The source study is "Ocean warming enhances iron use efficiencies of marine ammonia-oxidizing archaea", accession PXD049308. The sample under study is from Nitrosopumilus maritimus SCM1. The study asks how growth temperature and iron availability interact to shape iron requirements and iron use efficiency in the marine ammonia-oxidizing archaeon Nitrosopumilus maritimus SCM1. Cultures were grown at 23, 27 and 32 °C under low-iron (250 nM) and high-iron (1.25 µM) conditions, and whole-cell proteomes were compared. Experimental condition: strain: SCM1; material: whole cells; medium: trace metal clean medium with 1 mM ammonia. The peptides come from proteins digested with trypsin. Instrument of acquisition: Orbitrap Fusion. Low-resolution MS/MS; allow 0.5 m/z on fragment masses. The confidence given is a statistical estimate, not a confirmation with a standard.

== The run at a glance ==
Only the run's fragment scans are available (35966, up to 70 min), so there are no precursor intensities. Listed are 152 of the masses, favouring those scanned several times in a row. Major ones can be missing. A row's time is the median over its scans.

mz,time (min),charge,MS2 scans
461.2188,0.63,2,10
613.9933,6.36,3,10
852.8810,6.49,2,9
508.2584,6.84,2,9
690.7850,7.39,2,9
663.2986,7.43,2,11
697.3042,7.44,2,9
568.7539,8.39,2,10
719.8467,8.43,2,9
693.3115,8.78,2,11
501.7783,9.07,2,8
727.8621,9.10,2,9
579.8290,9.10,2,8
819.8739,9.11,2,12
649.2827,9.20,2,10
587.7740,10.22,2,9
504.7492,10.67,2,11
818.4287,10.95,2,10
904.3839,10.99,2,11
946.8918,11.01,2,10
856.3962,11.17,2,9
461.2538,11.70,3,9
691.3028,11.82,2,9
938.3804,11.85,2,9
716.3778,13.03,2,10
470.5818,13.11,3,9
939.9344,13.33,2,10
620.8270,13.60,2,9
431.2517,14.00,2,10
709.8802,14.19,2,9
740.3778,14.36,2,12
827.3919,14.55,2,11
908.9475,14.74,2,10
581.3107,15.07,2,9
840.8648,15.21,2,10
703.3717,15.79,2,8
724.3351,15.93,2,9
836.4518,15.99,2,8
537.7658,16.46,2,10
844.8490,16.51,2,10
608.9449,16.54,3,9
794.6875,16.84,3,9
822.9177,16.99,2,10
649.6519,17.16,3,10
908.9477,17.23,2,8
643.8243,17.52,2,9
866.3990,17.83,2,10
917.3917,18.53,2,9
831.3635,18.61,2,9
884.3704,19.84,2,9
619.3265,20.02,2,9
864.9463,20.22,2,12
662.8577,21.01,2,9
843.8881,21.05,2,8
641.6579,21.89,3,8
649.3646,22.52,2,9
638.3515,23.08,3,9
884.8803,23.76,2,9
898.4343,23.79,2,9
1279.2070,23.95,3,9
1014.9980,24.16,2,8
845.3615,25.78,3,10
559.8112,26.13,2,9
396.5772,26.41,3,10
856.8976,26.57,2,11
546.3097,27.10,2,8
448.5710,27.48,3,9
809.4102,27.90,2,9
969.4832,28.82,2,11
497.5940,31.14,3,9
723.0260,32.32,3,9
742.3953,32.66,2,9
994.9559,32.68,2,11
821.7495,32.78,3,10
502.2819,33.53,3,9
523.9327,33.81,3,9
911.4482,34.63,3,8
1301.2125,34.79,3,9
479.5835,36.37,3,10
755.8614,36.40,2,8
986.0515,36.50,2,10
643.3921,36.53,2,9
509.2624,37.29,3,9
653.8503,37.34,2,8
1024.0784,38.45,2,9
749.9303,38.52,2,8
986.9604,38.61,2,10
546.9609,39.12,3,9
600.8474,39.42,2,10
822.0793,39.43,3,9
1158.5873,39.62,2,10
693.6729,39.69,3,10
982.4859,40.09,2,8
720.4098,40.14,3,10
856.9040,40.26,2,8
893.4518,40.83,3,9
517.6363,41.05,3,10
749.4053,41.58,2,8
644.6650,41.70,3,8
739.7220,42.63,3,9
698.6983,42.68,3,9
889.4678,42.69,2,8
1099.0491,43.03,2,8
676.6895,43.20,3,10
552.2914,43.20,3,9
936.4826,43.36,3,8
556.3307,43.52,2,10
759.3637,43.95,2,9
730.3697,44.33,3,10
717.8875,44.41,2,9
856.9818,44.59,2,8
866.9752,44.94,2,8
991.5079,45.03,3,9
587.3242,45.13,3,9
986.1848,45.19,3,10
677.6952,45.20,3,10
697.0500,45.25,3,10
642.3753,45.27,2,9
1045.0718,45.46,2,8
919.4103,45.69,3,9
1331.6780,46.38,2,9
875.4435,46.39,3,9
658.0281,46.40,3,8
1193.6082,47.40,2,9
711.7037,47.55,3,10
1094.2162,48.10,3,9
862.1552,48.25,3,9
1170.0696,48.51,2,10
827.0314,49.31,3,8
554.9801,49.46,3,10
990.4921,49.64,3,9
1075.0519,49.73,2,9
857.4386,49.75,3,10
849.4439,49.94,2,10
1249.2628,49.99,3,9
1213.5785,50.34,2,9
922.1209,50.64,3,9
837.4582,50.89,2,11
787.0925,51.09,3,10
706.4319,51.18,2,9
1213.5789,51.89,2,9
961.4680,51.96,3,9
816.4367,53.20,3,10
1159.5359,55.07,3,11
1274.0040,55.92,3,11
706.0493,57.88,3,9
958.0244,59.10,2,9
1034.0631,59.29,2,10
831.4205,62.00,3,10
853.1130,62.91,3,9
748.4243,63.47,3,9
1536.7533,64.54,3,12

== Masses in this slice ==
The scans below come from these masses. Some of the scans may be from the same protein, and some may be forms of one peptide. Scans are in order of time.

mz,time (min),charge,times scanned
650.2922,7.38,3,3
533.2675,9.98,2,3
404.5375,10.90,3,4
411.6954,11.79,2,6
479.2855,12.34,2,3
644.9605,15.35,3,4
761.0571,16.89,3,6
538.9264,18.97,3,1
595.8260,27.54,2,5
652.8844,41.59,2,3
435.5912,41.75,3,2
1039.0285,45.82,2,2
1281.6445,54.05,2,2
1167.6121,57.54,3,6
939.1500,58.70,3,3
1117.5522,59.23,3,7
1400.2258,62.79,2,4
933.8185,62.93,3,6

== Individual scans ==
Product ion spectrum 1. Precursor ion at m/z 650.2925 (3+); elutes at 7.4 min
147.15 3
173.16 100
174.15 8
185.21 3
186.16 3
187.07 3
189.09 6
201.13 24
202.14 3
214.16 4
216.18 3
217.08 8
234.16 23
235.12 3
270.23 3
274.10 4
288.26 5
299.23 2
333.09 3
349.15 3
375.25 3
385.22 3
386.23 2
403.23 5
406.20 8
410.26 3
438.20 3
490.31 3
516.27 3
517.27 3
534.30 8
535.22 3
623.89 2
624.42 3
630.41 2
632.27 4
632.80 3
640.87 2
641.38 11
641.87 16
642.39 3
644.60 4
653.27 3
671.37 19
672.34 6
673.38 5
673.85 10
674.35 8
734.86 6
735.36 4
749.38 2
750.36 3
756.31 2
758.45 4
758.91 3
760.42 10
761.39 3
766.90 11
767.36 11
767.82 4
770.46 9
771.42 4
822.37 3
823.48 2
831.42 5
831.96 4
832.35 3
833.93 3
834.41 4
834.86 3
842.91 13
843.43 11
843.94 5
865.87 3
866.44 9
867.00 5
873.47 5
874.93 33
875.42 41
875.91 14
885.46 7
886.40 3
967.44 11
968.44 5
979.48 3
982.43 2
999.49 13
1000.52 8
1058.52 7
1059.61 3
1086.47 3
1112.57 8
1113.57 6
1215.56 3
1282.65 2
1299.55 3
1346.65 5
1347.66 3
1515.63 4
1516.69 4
Possible peptides:
1) TVSEGESM(ox)LNDVHQGDSK, 99%
Protein: DNA primase DnaG (dnaG, A9A2F9)
Peak identities: 147.15 is y1 | 173.16 is a2 | 201.13 is b2 | 216.18 is y2-H2O | 217.08 is y2-NH3 | 234.16 is y2 | 270.23 is b3-H2O | 288.26 is b3 | 349.15 is y3 | 406.20 is y4 | 516.27 is y5-H2O | 534.30 is y5 | 535.22 is y5 M+1 | 630.41 is y11^2+ | 671.37 is y6 | 673.85 is y12^2+ | 766.90 is y14^2+ | 770.46 is y7 | 771.42 is y7 M+1 | 831.42 is y15^2+ | 874.93 is y16^2+ | 885.46 is y8 | 886.40 is y8 M+1 | 999.49 is y9 | 1000.52 is y9 M+1 | 1112.57 is y10 | 1113.57 is y10 M+1 | 1346.65 is y12 | 1347.66 is y12 M+1

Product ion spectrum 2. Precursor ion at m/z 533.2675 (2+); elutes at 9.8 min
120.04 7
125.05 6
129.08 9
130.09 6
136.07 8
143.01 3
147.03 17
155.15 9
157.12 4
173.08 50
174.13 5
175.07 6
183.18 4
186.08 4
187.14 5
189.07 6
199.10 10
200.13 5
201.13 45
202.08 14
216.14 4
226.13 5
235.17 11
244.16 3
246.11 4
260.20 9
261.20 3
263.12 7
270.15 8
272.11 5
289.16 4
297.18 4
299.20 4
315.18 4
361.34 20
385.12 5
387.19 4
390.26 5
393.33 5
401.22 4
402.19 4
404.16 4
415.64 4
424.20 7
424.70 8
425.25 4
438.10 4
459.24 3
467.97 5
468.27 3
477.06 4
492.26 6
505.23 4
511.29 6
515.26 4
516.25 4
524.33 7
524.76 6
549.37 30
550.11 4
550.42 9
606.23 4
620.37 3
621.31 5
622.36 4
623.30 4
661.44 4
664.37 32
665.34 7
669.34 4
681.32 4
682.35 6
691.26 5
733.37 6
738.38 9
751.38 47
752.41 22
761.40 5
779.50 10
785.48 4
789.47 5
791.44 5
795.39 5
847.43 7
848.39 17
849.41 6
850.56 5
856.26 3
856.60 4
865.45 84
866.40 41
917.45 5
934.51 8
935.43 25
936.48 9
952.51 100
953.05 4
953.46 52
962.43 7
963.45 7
Possible peptides:
1) LSNSDGMTLK, 99%
Protein: DNA primase DnaG (dnaG, A9A2F9)
Peak identities: 129.08 is y1-H2O | 147.03 is y1 | 173.08 is a2 | 183.18 is b2-H2O | 201.13 is b2 | 260.20 is y2 | 297.18 is b3-H2O | 315.18 is b3 | 361.34 is y3 | 385.12 is b4-NH3 | 402.19 is b4 | 492.26 is y4 | 549.37 is y5 | 664.37 is y6 | 665.34 is y6 M+1 | 733.37 is y7-H2O | 751.38 is y7 | 752.41 is y7 M+1 | 847.43 is y8-H2O | 848.39 is y8-NH3 | 849.41 is y8-NH3 M+1 | 865.45 is y8 | 866.40 is y8 M+1 | 934.51 is y9-H2O | 935.43 is y9-NH3 | 936.48 is y9-NH3 M+1 | 952.51 is y9

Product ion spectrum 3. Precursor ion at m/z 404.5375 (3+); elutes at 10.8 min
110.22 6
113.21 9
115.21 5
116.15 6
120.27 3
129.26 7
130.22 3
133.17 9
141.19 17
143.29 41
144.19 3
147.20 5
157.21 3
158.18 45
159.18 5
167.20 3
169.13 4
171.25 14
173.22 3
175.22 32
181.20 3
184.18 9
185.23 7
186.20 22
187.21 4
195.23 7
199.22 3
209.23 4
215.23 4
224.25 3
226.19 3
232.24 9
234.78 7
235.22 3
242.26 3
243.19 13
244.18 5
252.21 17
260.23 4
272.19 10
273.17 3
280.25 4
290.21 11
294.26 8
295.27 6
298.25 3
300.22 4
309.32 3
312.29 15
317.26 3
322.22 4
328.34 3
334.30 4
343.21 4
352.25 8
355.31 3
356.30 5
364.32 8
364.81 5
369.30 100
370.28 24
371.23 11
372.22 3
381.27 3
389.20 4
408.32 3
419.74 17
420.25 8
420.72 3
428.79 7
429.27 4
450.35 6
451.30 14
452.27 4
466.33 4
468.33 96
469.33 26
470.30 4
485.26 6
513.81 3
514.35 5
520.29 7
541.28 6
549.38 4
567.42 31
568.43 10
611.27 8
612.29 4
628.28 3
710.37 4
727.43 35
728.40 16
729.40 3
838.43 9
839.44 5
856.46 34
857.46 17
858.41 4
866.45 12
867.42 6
Possible peptides:
1) NAGIEC(cam)VVGHR, 99%
Protein: DNA primase DnaG (dnaG, A9A2F9)
Peak identities: 110.22 is Imm-H | 158.18 is a2 | 169.13 is b2-NH3 | 175.22 is y1 | 186.20 is b2 | 215.23 is a3 | 243.19 is b3 or b5^2+ | 294.26 is y2-H2O | 312.29 is y2 | 356.30 is b4 | 364.32 is y6^2+ | 369.30 is y3 | 370.28 is y3 M+1 | 419.74 is y7-H2O^2+ | 428.79 is y7^2+ | 468.33 is y4 | 469.33 is y4 M+1 | 485.26 is b5 | 513.81 is y9^2+ | 567.42 is y5 | 568.43 is y5 M+1 | 727.43 is y6 | 728.40 is y6 M+1 | 838.43 is y7-H2O | 856.46 is y7 | 857.46 is y7 M+1

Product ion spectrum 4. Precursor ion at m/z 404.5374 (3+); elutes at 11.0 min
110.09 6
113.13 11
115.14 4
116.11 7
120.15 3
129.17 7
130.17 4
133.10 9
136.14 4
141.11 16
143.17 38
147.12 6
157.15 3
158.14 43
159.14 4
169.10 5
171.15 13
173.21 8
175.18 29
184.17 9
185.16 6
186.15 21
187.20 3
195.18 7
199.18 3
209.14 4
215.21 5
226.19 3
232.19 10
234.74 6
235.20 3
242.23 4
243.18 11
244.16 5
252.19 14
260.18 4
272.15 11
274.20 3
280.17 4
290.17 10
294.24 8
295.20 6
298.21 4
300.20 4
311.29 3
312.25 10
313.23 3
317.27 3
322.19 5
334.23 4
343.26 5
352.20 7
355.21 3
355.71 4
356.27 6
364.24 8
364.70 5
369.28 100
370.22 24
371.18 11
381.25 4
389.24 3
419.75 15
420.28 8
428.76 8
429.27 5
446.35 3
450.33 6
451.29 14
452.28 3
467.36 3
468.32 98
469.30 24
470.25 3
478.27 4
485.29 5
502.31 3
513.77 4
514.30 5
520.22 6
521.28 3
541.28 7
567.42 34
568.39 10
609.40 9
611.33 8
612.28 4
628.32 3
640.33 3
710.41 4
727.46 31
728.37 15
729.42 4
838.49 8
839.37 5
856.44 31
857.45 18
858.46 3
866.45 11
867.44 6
The same precursor as scan 3 and at about the same time. Recurring here: scan 3's y1, y2, y3, y4, y5, y6, y7 and y7^2+.
Possible peptides:
1) NAGIEC(cam)VVGHR, 99%
Protein: DNA primase DnaG (dnaG, A9A2F9)
Peak identities: 110.09 is Imm-H | 158.14 is a2 | 169.10 is b2-NH3 | 175.18 is y1 | 186.15 is b2 | 215.21 is a3 | 243.18 is b3 or b5^2+ | 294.24 is y2-H2O | 312.25 is y2 | 356.27 is b4 | 369.28 is y3 | 370.22 is y3 M+1 | 419.75 is y7-H2O^2+ | 428.76 is y7^2+ | 468.32 is y4 | 469.30 is y4 M+1 | 567.42 is y5 | 568.39 is y5 M+1 | 727.46 is y6 | 728.37 is y6 M+1 | 838.49 is y7-H2O | 839.37 is y7-H2O M+1 | 856.44 is y7 | 857.45 is y7 M+1

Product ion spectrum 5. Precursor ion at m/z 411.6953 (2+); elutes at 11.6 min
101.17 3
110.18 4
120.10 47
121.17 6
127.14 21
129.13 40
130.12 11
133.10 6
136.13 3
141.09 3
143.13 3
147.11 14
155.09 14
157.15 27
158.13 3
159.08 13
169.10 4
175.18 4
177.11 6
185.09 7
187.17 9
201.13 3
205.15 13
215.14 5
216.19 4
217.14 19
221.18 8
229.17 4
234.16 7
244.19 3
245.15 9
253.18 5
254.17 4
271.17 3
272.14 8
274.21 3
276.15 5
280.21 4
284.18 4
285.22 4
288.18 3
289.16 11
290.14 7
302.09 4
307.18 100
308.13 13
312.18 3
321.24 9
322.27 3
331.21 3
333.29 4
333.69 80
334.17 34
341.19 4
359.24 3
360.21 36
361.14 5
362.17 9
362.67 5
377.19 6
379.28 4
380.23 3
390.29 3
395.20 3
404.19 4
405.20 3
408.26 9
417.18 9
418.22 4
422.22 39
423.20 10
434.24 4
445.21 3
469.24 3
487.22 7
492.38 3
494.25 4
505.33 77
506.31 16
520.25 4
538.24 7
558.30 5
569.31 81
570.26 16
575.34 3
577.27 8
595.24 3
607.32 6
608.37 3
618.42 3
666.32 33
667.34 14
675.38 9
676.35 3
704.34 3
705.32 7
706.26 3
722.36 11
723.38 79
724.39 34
Possible peptides:
1) VGPFDC(cam)K, 99%
Protein: DNA primase DnaG (dnaG, A9A2F9)
Peak identities: 120.10 is Imm-F | 129.13 is a2 | 147.11 is y1 | 157.15 is b2 | 289.16 is y2-H2O | 307.18 is y2 | 333.69 is y5^2+ | 362.17 is y6^2+ | 404.19 is y3-H2O | 422.22 is y3 | 423.20 is y3 M+1 | 569.31 is y4 | 570.26 is y4 M+1 | 666.32 is y5 | 667.34 is y5 M+1 | 705.32 is y6-H2O | 723.38 is y6 | 724.39 is y6 M+1

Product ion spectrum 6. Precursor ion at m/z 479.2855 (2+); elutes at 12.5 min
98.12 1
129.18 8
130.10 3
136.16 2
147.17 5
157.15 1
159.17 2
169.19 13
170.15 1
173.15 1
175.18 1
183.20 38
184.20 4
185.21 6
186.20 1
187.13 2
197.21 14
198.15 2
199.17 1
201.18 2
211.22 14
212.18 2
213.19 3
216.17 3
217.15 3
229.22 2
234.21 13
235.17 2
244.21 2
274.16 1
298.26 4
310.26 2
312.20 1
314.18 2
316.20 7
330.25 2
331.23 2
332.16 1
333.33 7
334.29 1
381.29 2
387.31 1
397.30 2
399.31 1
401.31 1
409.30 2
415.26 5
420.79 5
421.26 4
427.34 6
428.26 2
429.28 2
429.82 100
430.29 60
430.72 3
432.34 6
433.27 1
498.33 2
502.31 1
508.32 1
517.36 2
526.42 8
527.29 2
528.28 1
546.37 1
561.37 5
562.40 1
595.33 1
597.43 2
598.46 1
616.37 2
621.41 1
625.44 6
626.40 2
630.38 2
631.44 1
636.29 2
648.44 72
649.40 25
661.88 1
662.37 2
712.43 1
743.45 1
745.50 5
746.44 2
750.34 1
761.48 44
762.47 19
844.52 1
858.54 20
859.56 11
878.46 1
Possible peptides:
1) VPISEVVSK, 99%
Protein: DNA primase DnaG (dnaG, A9A2F9)
Peak identities: 129.18 is y1-H2O | 147.17 is y1 | 169.19 is a2 | 197.21 is b2 | 216.17 is y2-H2O | 217.15 is y2-NH3 | 234.21 is y2 | 310.26 is b3 | 333.33 is y3 | 415.26 is y4-NH3 | 429.82 is y8^2+ | 432.34 is y4 | 433.27 is y4 M+1 | 498.33 is a5 | 526.42 is b5 | 527.29 is b5 M+1 | 561.37 is y5 | 562.40 is y5 M+1 | 597.43 is a6 | 625.44 is b6 | 626.40 is b6 M+1 | 648.44 is y6 | 649.40 is y6 M+1 | 761.48 is y7 | 762.47 is y7 M+1 | 858.54 is y8 | 859.56 is y8 M+1

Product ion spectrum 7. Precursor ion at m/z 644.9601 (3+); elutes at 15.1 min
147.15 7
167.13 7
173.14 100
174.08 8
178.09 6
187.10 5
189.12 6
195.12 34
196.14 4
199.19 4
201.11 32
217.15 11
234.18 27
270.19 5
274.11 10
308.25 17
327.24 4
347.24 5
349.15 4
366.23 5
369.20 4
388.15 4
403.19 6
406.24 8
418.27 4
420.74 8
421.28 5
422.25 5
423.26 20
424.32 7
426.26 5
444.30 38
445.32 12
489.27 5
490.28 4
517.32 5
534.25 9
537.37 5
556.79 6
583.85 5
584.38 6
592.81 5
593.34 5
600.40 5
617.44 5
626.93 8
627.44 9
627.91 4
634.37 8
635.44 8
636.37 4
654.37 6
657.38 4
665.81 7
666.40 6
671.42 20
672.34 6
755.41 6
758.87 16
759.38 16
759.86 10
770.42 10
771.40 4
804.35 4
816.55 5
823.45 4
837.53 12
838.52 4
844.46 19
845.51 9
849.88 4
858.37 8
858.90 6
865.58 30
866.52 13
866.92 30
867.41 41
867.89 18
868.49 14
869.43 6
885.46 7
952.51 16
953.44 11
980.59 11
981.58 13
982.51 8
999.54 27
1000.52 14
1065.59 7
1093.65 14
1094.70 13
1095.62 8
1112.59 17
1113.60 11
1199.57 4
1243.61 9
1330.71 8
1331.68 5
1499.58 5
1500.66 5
Compared with scan 1, the neutral mass is about 16.00 Da lighter. The peaks in common include scan 1's y3, y4, y5, y6, y7, y8, y9 and y10. Shifted by that mass, divided by the ion's charge: scan 1's y12 to 1330.71, y12^2+ to 665.81, y14^2+ to 758.87, y15^2+ to 823.45, y16^2+ to 866.92.
Possible peptides:
1) TVSEGESMLNDVHQGDSK, 99%
Protein: DNA primase DnaG (dnaG, A9A2F9)
Peak identities: 147.15 is y1 | 173.14 is a2 | 201.11 is b2 | 217.15 is y2-NH3 | 234.18 is y2 | 270.19 is b3-H2O | 349.15 is y3 | 388.15 is y4-H2O | 406.24 is y4 | 444.30 is y12^3+ | 517.32 is y5-NH3 | 534.25 is y5 | 556.79 is y10^2+ | 654.37 is y6-NH3 | 665.81 is y12^2+ | 671.42 is y6 | 755.41 is b14-H2O^2+ | 758.87 is y14^2+ | 770.42 is y7 | 771.40 is y7 M+1 | 823.45 is y15^2+ | 866.92 is y16^2+ | 885.46 is y8 | 999.54 is y9 | 1000.52 is y9 M+1 | 1112.59 is y10 | 1113.60 is y10 M+1 | 1243.61 is y11 | 1330.71 is y12 | 1331.68 is y12 M+1

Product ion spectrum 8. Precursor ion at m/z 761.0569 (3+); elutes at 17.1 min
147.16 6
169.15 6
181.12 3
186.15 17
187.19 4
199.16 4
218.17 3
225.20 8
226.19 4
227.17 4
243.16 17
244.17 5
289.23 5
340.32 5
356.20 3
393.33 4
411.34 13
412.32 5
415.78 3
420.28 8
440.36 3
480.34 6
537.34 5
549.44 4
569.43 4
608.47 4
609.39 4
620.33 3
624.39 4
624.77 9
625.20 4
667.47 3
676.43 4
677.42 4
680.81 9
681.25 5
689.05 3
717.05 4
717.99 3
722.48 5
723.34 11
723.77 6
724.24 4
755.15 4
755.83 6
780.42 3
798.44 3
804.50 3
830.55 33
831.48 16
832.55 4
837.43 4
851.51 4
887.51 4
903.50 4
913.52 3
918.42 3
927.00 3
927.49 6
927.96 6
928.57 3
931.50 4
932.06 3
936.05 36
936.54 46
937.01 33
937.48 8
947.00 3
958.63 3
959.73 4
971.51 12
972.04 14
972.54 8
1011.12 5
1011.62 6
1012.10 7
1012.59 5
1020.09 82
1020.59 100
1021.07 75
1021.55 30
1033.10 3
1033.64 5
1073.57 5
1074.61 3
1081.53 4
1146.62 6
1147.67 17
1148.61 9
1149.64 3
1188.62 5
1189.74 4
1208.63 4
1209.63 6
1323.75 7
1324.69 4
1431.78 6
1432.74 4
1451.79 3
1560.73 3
Possible peptides:
1) GGKPAPTLQNEDDKPLAEMAAK, 99%
Protein: DNA primase DnaG (dnaG, A9A2F9)
Peak identities: 147.16 is y1 | 218.17 is y2 | 225.20 is b3-H2O | 243.16 is b3 | 289.23 is y3 | 340.32 is b4 | 393.33 is b5-H2O | 411.34 is b5 | 420.28 is y4 | 549.44 is y5 | 620.33 is y6 | 624.77 is y17^3+ | 680.81 is y19^3+ | 722.48 is b8 | 723.34 is y20^3+ | 780.42 is y14^2+ | 830.55 is y8 | 887.51 is y16^2+ | 936.05 is y17^2+ | 958.63 is y9 | 971.51 is y18^2+ | 1020.09 is y19^2+ | 1073.57 is y10 | 1074.61 is y10 M+1 | 1188.62 is y11 | 1189.74 is y11 M+1 | 1208.63 is b12 | 1323.75 is b13 | 1324.69 is b13 M+1 | 1431.78 is y13 | 1432.74 is y13 M+1 | 1451.79 is b14

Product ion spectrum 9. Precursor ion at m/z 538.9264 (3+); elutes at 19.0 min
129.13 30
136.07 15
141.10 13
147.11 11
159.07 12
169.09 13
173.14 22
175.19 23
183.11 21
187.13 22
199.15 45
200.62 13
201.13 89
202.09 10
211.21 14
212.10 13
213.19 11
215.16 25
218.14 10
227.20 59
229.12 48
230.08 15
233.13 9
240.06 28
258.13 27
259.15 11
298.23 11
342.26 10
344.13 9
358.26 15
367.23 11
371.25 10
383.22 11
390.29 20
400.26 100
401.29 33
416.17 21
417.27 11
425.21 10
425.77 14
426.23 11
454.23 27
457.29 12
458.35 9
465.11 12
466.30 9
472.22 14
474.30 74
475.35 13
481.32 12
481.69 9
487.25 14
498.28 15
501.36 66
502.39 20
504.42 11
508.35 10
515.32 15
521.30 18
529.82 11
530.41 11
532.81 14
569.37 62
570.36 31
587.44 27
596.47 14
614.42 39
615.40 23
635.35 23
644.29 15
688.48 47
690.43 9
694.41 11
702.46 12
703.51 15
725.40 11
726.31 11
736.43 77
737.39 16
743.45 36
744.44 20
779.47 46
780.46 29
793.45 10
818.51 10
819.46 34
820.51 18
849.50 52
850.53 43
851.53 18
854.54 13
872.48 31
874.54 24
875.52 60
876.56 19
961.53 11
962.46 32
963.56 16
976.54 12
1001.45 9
Possible peptides:
1) ADNDVEVEELTPQR, 99%
Protein: DNA primase DnaG (dnaG, A9A2F9)
Peak identities: 169.09 is b2-H2O | 175.19 is y1 | 187.13 is b2 | 383.22 is y3-NH3 | 400.26 is y3 | 401.29 is y3 M+1 | 416.17 is b4 | 501.36 is y4 | 502.39 is y4 M+1 | 515.32 is b5 | 614.42 is y5 | 644.29 is b6 | 725.40 is y6-H2O or b7-H2O | 743.45 is y6 | 744.44 is y6 M+1 | 872.48 is y7 | 1001.45 is b9

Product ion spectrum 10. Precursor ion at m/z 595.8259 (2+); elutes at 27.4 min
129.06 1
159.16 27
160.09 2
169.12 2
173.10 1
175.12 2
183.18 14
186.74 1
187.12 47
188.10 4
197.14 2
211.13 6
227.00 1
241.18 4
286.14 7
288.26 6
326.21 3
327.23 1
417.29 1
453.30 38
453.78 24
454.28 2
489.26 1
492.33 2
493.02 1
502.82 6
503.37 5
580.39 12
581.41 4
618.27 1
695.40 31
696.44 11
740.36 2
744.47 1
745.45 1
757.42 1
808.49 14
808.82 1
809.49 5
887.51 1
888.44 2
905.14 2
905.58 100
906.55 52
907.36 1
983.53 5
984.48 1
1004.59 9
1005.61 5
Possible peptides:
1) SVVPIDYELR, 99%
Protein: DNA primase DnaG (dnaG, A9A2F9)
Peak identities: 159.16 is a2 | 175.12 is y1 | 187.12 is b2 | 286.14 is b3 | 288.26 is y2 | 417.29 is y3 | 453.30 is y7^2+ | 502.82 is y8^2+ | 580.39 is y4 | 581.41 is y4 M+1 | 695.40 is y5 | 696.44 is y5 M+1 | 808.49 is y6 | 905.58 is y7 | 906.55 is y7 M+1 | 1004.59 is y8 | 1005.61 is y8 M+1

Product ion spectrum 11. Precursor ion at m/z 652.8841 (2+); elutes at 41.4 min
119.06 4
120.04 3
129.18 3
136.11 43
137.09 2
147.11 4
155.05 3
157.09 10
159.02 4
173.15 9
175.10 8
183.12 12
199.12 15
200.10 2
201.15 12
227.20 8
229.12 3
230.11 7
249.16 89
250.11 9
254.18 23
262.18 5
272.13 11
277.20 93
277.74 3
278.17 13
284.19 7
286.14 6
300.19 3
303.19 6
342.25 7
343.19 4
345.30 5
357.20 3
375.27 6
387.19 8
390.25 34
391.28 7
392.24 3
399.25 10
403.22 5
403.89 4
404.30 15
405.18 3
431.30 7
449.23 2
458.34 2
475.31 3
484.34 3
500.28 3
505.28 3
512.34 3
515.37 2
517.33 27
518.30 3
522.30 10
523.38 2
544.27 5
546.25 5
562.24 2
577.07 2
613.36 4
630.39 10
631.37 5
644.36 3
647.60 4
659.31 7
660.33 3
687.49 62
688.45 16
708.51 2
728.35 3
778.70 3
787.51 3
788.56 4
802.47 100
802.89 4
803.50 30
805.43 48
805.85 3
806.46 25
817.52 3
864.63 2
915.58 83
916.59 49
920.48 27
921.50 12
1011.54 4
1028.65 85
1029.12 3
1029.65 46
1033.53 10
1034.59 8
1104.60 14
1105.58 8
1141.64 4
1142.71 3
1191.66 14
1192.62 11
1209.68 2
Possible peptides:
1) YLLLDGIITQR, 99%
Protein: DNA primase DnaG (dnaG, A9A2F9)
Peak identities: 157.09 is y1-H2O | 175.10 is y1 | 249.16 is a2 | 277.20 is b2 | 286.14 is y2-NH3 | 303.19 is y2 | 390.25 is b3 | 391.28 is b3 M+1 | 404.30 is y3 | 405.18 is y3 M+1 | 458.34 is y8^2+ | 475.31 is a4 | 500.28 is y4-NH3 | 517.33 is y4 | 518.30 is y4 M+1 | 613.36 is y5-NH3 | 630.39 is y5 | 631.37 is y5 M+1 | 687.49 is y6 | 688.45 is y6 M+1 | 788.56 is b7 | 802.47 is y7 | 915.58 is y8 | 916.59 is y8 M+1 | 1028.65 is y9 | 1141.64 is y10 | 1142.71 is y10 M+1

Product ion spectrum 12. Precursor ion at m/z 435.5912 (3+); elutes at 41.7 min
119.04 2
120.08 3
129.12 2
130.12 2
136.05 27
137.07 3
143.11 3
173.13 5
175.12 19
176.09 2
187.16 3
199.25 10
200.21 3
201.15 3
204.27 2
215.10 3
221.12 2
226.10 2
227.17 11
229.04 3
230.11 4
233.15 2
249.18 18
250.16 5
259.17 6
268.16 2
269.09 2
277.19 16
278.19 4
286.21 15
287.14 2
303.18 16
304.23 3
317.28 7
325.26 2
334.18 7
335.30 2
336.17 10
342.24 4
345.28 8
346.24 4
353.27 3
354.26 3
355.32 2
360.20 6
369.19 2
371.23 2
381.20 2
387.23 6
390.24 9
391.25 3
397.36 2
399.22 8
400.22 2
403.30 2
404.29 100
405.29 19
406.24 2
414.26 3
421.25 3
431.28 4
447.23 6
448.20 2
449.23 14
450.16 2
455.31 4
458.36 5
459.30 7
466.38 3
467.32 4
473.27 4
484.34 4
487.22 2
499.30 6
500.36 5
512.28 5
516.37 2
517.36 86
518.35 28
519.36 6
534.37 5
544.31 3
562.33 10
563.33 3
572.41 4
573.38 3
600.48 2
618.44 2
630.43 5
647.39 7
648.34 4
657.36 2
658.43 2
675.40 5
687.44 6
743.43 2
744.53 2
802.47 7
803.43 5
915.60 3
The same neutral mass as scan 11, at another charge and at about the same time. Shared peaks include scan 11's y1, y2, y3, y4, y5, y6, y7 and y8.
Possible peptides:
1) YLLLDGIITQR, 99%
Protein: DNA primase DnaG (dnaG, A9A2F9)
Peak identities: 136.05 is Imm-Y | 175.12 is y1 | 249.18 is a2 | 277.19 is b2 | 286.21 is y2-NH3 | 303.18 is y2 | 390.24 is b3 | 391.25 is b3 M+1 | 404.29 is y3 | 405.29 is y3 M+1 | 449.23 is y8-H2O^2+ | 499.30 is y4-H2O | 517.36 is y4 | 518.35 is y4 M+1 | 562.33 is y10-H2O^2+ | 618.44 is b5 | 630.43 is y5 | 675.40 is b6 | 687.44 is y6 | 802.47 is y7 | 803.43 is y7 M+1 | 915.60 is y8

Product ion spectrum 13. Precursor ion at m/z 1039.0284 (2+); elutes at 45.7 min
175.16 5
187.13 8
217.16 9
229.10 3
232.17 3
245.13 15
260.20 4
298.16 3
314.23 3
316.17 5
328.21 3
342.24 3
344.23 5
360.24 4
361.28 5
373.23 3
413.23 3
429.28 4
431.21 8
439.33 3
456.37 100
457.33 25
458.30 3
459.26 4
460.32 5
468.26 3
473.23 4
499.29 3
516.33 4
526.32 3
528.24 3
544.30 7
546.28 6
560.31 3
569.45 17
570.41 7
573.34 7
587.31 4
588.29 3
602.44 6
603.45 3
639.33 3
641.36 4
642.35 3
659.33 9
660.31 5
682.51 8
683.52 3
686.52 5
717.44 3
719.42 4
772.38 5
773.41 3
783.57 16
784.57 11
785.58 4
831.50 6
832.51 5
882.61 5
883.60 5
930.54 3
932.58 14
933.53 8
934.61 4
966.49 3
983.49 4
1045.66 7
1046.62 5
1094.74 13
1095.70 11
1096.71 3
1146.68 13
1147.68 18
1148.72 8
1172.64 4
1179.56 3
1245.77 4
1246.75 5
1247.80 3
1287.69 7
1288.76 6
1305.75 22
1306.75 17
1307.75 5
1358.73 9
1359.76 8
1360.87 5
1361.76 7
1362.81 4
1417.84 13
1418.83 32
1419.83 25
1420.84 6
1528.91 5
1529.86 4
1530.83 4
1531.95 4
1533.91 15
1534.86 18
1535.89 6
Possible peptides:
1) LTC(cam)SSGLADSNWVILVEGR, 90%
Protein: DNA primase DnaG (dnaG, A9A2F9)
Peak identities: 175.16 is y1 | 187.13 is a2 | 232.17 is y2 | 344.23 is y3-NH3 | 361.28 is y3 | 460.32 is y4 | 573.34 is y5 | 686.52 is y6 | 719.42 is b7 | 772.38 is b8-H2O | 773.41 is b8-H2O M+1 | 1172.64 is y10 | 1287.69 is y11 | 1288.76 is y11 M+1 | 1358.73 is y12 | 1359.76 is y12 M+1 | 1528.91 is y14 | 1529.86 is y14 M+1

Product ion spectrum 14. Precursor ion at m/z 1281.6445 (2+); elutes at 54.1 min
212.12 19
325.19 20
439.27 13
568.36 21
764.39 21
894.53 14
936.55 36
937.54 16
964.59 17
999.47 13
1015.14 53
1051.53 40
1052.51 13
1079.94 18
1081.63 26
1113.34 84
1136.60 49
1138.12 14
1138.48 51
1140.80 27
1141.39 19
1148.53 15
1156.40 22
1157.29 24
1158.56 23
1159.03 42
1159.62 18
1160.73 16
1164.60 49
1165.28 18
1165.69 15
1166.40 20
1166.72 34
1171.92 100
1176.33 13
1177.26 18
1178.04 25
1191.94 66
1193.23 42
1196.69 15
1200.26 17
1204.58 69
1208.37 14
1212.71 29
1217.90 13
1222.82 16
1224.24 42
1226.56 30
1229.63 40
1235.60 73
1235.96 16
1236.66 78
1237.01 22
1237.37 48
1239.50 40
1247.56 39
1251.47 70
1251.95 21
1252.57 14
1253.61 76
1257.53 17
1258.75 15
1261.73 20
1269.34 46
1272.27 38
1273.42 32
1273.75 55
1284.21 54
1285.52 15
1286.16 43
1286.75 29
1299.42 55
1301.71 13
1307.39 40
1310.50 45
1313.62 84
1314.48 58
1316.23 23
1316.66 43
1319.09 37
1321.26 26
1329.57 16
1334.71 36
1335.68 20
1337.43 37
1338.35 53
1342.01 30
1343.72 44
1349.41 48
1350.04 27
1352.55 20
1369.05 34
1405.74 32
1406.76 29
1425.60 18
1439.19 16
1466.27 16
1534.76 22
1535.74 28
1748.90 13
Possible peptides:
1) VFPNLNETLEAVALDGDNNEIFK, 90%
Protein: DNA primase DnaG (dnaG, A9A2F9)
Peak identities: 764.39 is y6 | 936.55 is y8 | 937.54 is y8 M+1 | 1051.53 is y9 | 1052.51 is y9 M+1 | 1159.03 is y21^2+ | 1164.60 is y10 | 1235.60 is y11 | 1334.71 is y12 | 1335.68 is y12 M+1 | 1405.74 is y13 | 1406.76 is y13 M+1 | 1534.76 is y14 | 1748.90 is y16

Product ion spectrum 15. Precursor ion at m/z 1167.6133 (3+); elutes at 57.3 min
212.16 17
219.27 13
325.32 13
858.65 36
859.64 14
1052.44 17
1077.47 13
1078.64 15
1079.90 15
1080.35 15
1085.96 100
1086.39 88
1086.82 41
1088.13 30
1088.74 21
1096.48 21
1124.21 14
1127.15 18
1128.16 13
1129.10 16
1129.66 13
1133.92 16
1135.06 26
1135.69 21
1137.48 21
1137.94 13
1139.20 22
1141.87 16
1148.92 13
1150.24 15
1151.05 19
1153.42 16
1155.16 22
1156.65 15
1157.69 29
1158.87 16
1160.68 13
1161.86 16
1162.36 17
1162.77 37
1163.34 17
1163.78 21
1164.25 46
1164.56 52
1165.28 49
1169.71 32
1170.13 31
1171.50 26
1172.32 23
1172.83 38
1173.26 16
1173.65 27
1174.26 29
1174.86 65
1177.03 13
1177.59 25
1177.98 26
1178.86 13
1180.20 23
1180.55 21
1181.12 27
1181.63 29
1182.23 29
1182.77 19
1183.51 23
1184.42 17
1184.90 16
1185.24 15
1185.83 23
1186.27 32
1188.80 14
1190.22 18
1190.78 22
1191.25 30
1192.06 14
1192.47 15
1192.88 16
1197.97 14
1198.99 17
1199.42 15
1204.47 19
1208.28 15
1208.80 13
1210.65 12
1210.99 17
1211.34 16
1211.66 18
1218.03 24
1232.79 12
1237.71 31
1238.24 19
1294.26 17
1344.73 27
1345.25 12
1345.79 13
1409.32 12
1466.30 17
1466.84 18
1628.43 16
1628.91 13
Possible peptides:
1) VFPNLNETLEAVALDGDNNEIFKVPISEVVSK, 60%
Protein: DNA primase DnaG (dnaG, A9A2F9), if the peptide is right
Peak identities: 219.27 is a2 | 858.65 is y8 | 859.64 is y8 M+1 | 1052.44 is y19^2+ | 1078.64 is b20^2+ or y20-H2O^2+ | 1085.96 is y10 or y30^3+ | 1135.06 is y31^3+ or b21^2+ | 1137.48 is y21^2+ | 1157.69 is b10 | 1158.87 is b10 M+1 | 1161.86 is prec-H2O^3+ | 1172.83 is y22^2+ | 1208.80 is b22^2+ | 1210.65 is b11-H2O | 1211.66 is b11-NH3 | 1232.79 is y11

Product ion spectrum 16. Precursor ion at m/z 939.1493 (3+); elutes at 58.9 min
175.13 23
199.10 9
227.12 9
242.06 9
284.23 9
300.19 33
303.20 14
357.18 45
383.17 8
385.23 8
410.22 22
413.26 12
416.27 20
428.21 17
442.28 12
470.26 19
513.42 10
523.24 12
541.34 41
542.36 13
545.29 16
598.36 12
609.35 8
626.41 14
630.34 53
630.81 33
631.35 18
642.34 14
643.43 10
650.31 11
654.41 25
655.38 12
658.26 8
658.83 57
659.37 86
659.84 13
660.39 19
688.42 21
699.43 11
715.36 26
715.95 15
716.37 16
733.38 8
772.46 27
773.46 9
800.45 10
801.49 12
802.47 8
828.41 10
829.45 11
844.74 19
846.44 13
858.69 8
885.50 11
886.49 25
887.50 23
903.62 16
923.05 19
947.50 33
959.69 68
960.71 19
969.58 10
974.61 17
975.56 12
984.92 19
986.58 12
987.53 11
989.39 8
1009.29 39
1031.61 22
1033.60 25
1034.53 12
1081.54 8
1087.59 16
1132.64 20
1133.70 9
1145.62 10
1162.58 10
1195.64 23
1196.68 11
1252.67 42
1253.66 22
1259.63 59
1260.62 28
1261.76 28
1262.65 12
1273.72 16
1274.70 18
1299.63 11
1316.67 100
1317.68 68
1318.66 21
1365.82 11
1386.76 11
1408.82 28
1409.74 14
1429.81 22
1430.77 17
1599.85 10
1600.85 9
Possible peptides:
1) ADIIGAIFGQTEGLLGPEM(ox)NLNELQR, 99%
Protein: DNA primase DnaG (dnaG, A9A2F9)
Peak identities: 175.13 is y1 | 300.19 is b3 | 303.20 is y2 | 385.23 is a4 | 413.26 is b4 | 416.27 is y3 | 442.28 is a5 | 470.26 is b5 | 541.34 is b6 | 542.36 is b6 M+1 | 545.29 is y4 | 626.41 is a7 | 630.34 is y10^2+ | 642.34 is y5-NH3 | 654.41 is b7 | 655.38 is b7 M+1 | 658.83 is y11^2+ | 659.37 is y5 | 715.36 is y12^2+ | 772.46 is y6 | 773.46 is y6 M+1 | 800.45 is y14^2+ | 801.49 is b8 | 886.49 is y7 | 986.58 is b10 | 1033.60 is y8 | 1034.53 is y8 M+1 | 1081.54 is y19^2+ | 1087.59 is b11 | 1162.58 is y9 | 1259.63 is y10 | 1260.62 is y10 M+1 | 1273.72 is b13 | 1299.63 is y11-NH3 | 1316.67 is y11 | 1317.68 is y11 M+1 | 1386.76 is b14 | 1429.81 is y12 | 1430.77 is y12 M+1 | 1599.85 is y14 | 1600.85 is y14 M+1

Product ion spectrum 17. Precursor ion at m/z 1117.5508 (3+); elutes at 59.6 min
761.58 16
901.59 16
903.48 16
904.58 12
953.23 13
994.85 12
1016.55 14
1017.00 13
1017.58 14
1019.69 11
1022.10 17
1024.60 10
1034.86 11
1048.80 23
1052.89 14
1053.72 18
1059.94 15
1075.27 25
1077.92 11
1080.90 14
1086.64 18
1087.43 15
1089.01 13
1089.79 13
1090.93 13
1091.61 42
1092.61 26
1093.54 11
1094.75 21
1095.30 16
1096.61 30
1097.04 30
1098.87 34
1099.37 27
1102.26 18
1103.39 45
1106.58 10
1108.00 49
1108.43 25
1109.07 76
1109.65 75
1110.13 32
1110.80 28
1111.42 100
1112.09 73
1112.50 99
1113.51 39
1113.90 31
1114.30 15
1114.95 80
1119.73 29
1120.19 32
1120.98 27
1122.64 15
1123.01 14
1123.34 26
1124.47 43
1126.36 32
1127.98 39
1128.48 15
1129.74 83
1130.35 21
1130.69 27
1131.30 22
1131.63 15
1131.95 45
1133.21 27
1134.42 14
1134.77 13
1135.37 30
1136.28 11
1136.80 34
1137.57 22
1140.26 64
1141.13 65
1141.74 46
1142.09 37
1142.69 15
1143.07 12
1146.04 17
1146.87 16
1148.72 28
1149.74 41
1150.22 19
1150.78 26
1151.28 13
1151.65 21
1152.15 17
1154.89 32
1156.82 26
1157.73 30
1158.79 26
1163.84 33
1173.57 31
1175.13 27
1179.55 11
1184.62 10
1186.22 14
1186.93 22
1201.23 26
Possible peptides:
1) TTANTTAGDALIPMSTDIDTC(cam)ALIAAGIESIDK, 90%
Protein: DNA primase DnaG (dnaG, A9A2F9)
Peak identities: 903.48 is y9 | 904.58 is y9 M+1 | 1016.55 is y10 | 1017.58 is b11 | 1111.42 is b22^2+ or y21^2+ | 1129.74 is y11

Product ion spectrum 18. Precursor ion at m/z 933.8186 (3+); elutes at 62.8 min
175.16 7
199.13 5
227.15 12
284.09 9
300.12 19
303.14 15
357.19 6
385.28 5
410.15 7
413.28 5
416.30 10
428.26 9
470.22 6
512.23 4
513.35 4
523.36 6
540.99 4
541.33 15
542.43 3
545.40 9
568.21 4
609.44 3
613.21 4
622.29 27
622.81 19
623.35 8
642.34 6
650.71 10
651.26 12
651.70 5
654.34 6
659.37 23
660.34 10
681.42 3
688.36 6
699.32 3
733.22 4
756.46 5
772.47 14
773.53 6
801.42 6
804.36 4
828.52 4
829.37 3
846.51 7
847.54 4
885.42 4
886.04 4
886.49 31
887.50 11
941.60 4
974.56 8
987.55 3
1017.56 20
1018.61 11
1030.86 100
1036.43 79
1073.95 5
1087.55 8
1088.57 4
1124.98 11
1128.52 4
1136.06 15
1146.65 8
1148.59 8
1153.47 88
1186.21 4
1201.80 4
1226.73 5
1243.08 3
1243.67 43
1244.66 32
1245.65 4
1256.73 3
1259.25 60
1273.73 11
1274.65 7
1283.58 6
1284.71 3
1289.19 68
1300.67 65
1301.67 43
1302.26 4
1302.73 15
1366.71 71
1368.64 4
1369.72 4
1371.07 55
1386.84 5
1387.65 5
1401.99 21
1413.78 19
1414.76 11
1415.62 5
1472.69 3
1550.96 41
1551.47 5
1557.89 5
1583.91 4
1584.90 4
Against scan 16, this peptide measures about 15.99 Da lighter. The peaks in common include that scan's b14, y1, y2, y3, y4, y5, y6 and y7. Shifted by that mass, divided by the ion's charge: that scan's y8 to 1017.56, y9 to 1146.65, y10 to 1243.67, y10^2+ to 622.29, y11 to 1300.67.
Possible peptides:
1) ADIIGAIFGQTEGLLGPEMNLNELQR, 99%
Protein: DNA primase DnaG (dnaG, A9A2F9)
Peak identities: 175.16 is y1 | 300.12 is b3 | 303.14 is y2 | 385.28 is a4 | 413.28 is b4 | 416.30 is y3 | 470.22 is b5 | 513.35 is a6 | 523.36 is b6-H2O | 541.33 is b6 | 542.43 is b6 M+1 | 545.40 is y4 | 622.29 is y10^2+ | 642.34 is y5-NH3 | 650.71 is y11^2+ | 654.34 is b7 | 659.37 is y5 | 660.34 is y5 M+1 | 772.47 is y6 | 801.42 is b8 | 886.49 is y7 | 887.50 is y7 M+1 | 1017.56 is y8 | 1018.61 is y8 M+1 | 1087.55 is b11 | 1088.57 is b11 M+1 | 1146.65 is y9 | 1243.67 is y10 | 1244.66 is y10 M+1 | 1273.73 is b13 | 1274.65 is b13 M+1 | 1300.67 is y11 | 1301.67 is y11 M+1 | 1386.84 is b14 | 1387.65 is b14 M+1 | 1413.78 is y12 | 1414.76 is y12 M+1 | 1583.91 is y14 | 1584.90 is y14 M+1

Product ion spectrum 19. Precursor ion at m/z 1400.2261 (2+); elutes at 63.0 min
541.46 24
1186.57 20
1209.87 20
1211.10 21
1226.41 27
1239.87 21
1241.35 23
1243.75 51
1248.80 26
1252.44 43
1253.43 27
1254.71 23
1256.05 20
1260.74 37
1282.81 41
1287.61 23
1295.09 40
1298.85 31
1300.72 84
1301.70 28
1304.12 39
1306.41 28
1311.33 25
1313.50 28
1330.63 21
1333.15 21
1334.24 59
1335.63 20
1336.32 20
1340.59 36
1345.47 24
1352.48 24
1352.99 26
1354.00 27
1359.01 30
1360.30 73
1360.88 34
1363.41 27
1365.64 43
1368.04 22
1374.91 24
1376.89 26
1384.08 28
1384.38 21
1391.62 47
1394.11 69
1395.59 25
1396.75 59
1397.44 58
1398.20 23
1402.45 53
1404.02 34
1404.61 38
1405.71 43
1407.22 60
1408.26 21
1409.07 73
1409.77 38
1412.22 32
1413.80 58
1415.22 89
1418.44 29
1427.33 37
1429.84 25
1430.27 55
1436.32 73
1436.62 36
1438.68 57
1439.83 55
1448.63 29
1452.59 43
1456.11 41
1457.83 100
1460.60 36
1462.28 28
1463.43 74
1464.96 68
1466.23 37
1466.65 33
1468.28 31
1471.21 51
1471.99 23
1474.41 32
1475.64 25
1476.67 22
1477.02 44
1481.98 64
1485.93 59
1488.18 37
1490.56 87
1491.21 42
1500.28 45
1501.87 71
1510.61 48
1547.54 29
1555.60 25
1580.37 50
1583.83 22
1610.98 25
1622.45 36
Same neutral mass as scan 18, in a different charge state and at about the same time. The peaks in common include scan 18's b6, y10, y11, y12 and y14.
Possible peptides:
1) ADIIGAIFGQTEGLLGPEMNLNELQR, 60%
Protein: DNA primase DnaG (dnaG, A9A2F9), if the peptide is right
Peak identities: 541.46 is b6 | 1243.75 is y10 | 1300.72 is y11 | 1301.70 is y11 M+1 | 1391.62 is prec-H2O^2+ | 1413.80 is y12 | 1583.83 is y14

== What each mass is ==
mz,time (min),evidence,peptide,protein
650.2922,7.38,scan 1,TVSEGESM(ox)LNDVHQGDSK,dnaG
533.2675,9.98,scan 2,LSNSDGMTLK,dnaG
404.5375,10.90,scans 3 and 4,NAGIEC(cam)VVGHR,dnaG
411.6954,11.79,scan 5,VGPFDC(cam)K,dnaG
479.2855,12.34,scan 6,VPISEVVSK,dnaG
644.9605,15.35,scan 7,TVSEGESMLNDVHQGDSK,dnaG
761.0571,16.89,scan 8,GGKPAPTLQNEDDKPLAEMAAK,dnaG
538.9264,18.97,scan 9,ADNDVEVEELTPQR,dnaG
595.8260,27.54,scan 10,SVVPIDYELR,dnaG
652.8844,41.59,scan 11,YLLLDGIITQR,dnaG
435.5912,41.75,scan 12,YLLLDGIITQR,dnaG
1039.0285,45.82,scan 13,LTC(cam)SSGLADSNWVILVEGR,dnaG
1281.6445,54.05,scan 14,VFPNLNETLEAVALDGDNNEIFK,dnaG
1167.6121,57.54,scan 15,VFPNLNETLEAVALDGDNNEIFKVPISEVVSK (uncertain),"dnaG, if the peptide is right"
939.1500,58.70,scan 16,ADIIGAIFGQTEGLLGPEM(ox)NLNELQR,dnaG
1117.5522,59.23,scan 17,TTANTTAGDALIPMSTDIDTC(cam)ALIAAGIESIDK,dnaG
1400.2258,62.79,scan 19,ADIIGAIFGQTEGLLGPEMNLNELQR (uncertain),"dnaG, if the peptide is right"
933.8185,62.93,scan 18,ADIIGAIFGQTEGLLGPEMNLNELQR,dnaG

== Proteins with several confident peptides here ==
- Scans 1, 2, 3, 4, 5, 6, 7, 8, 9, 10, 11, 12, 13, 14, 16, 17 and 18: 13 peptides of DNA primase DnaG (dnaG, A9A2F9). These scans cover residues 24-49, 62-101, 133-150, 160-178, 233-256, 270-323, 332-342, 349-359 and 363-372 of its 380 residues. Scans 15 and 19 may belong here too.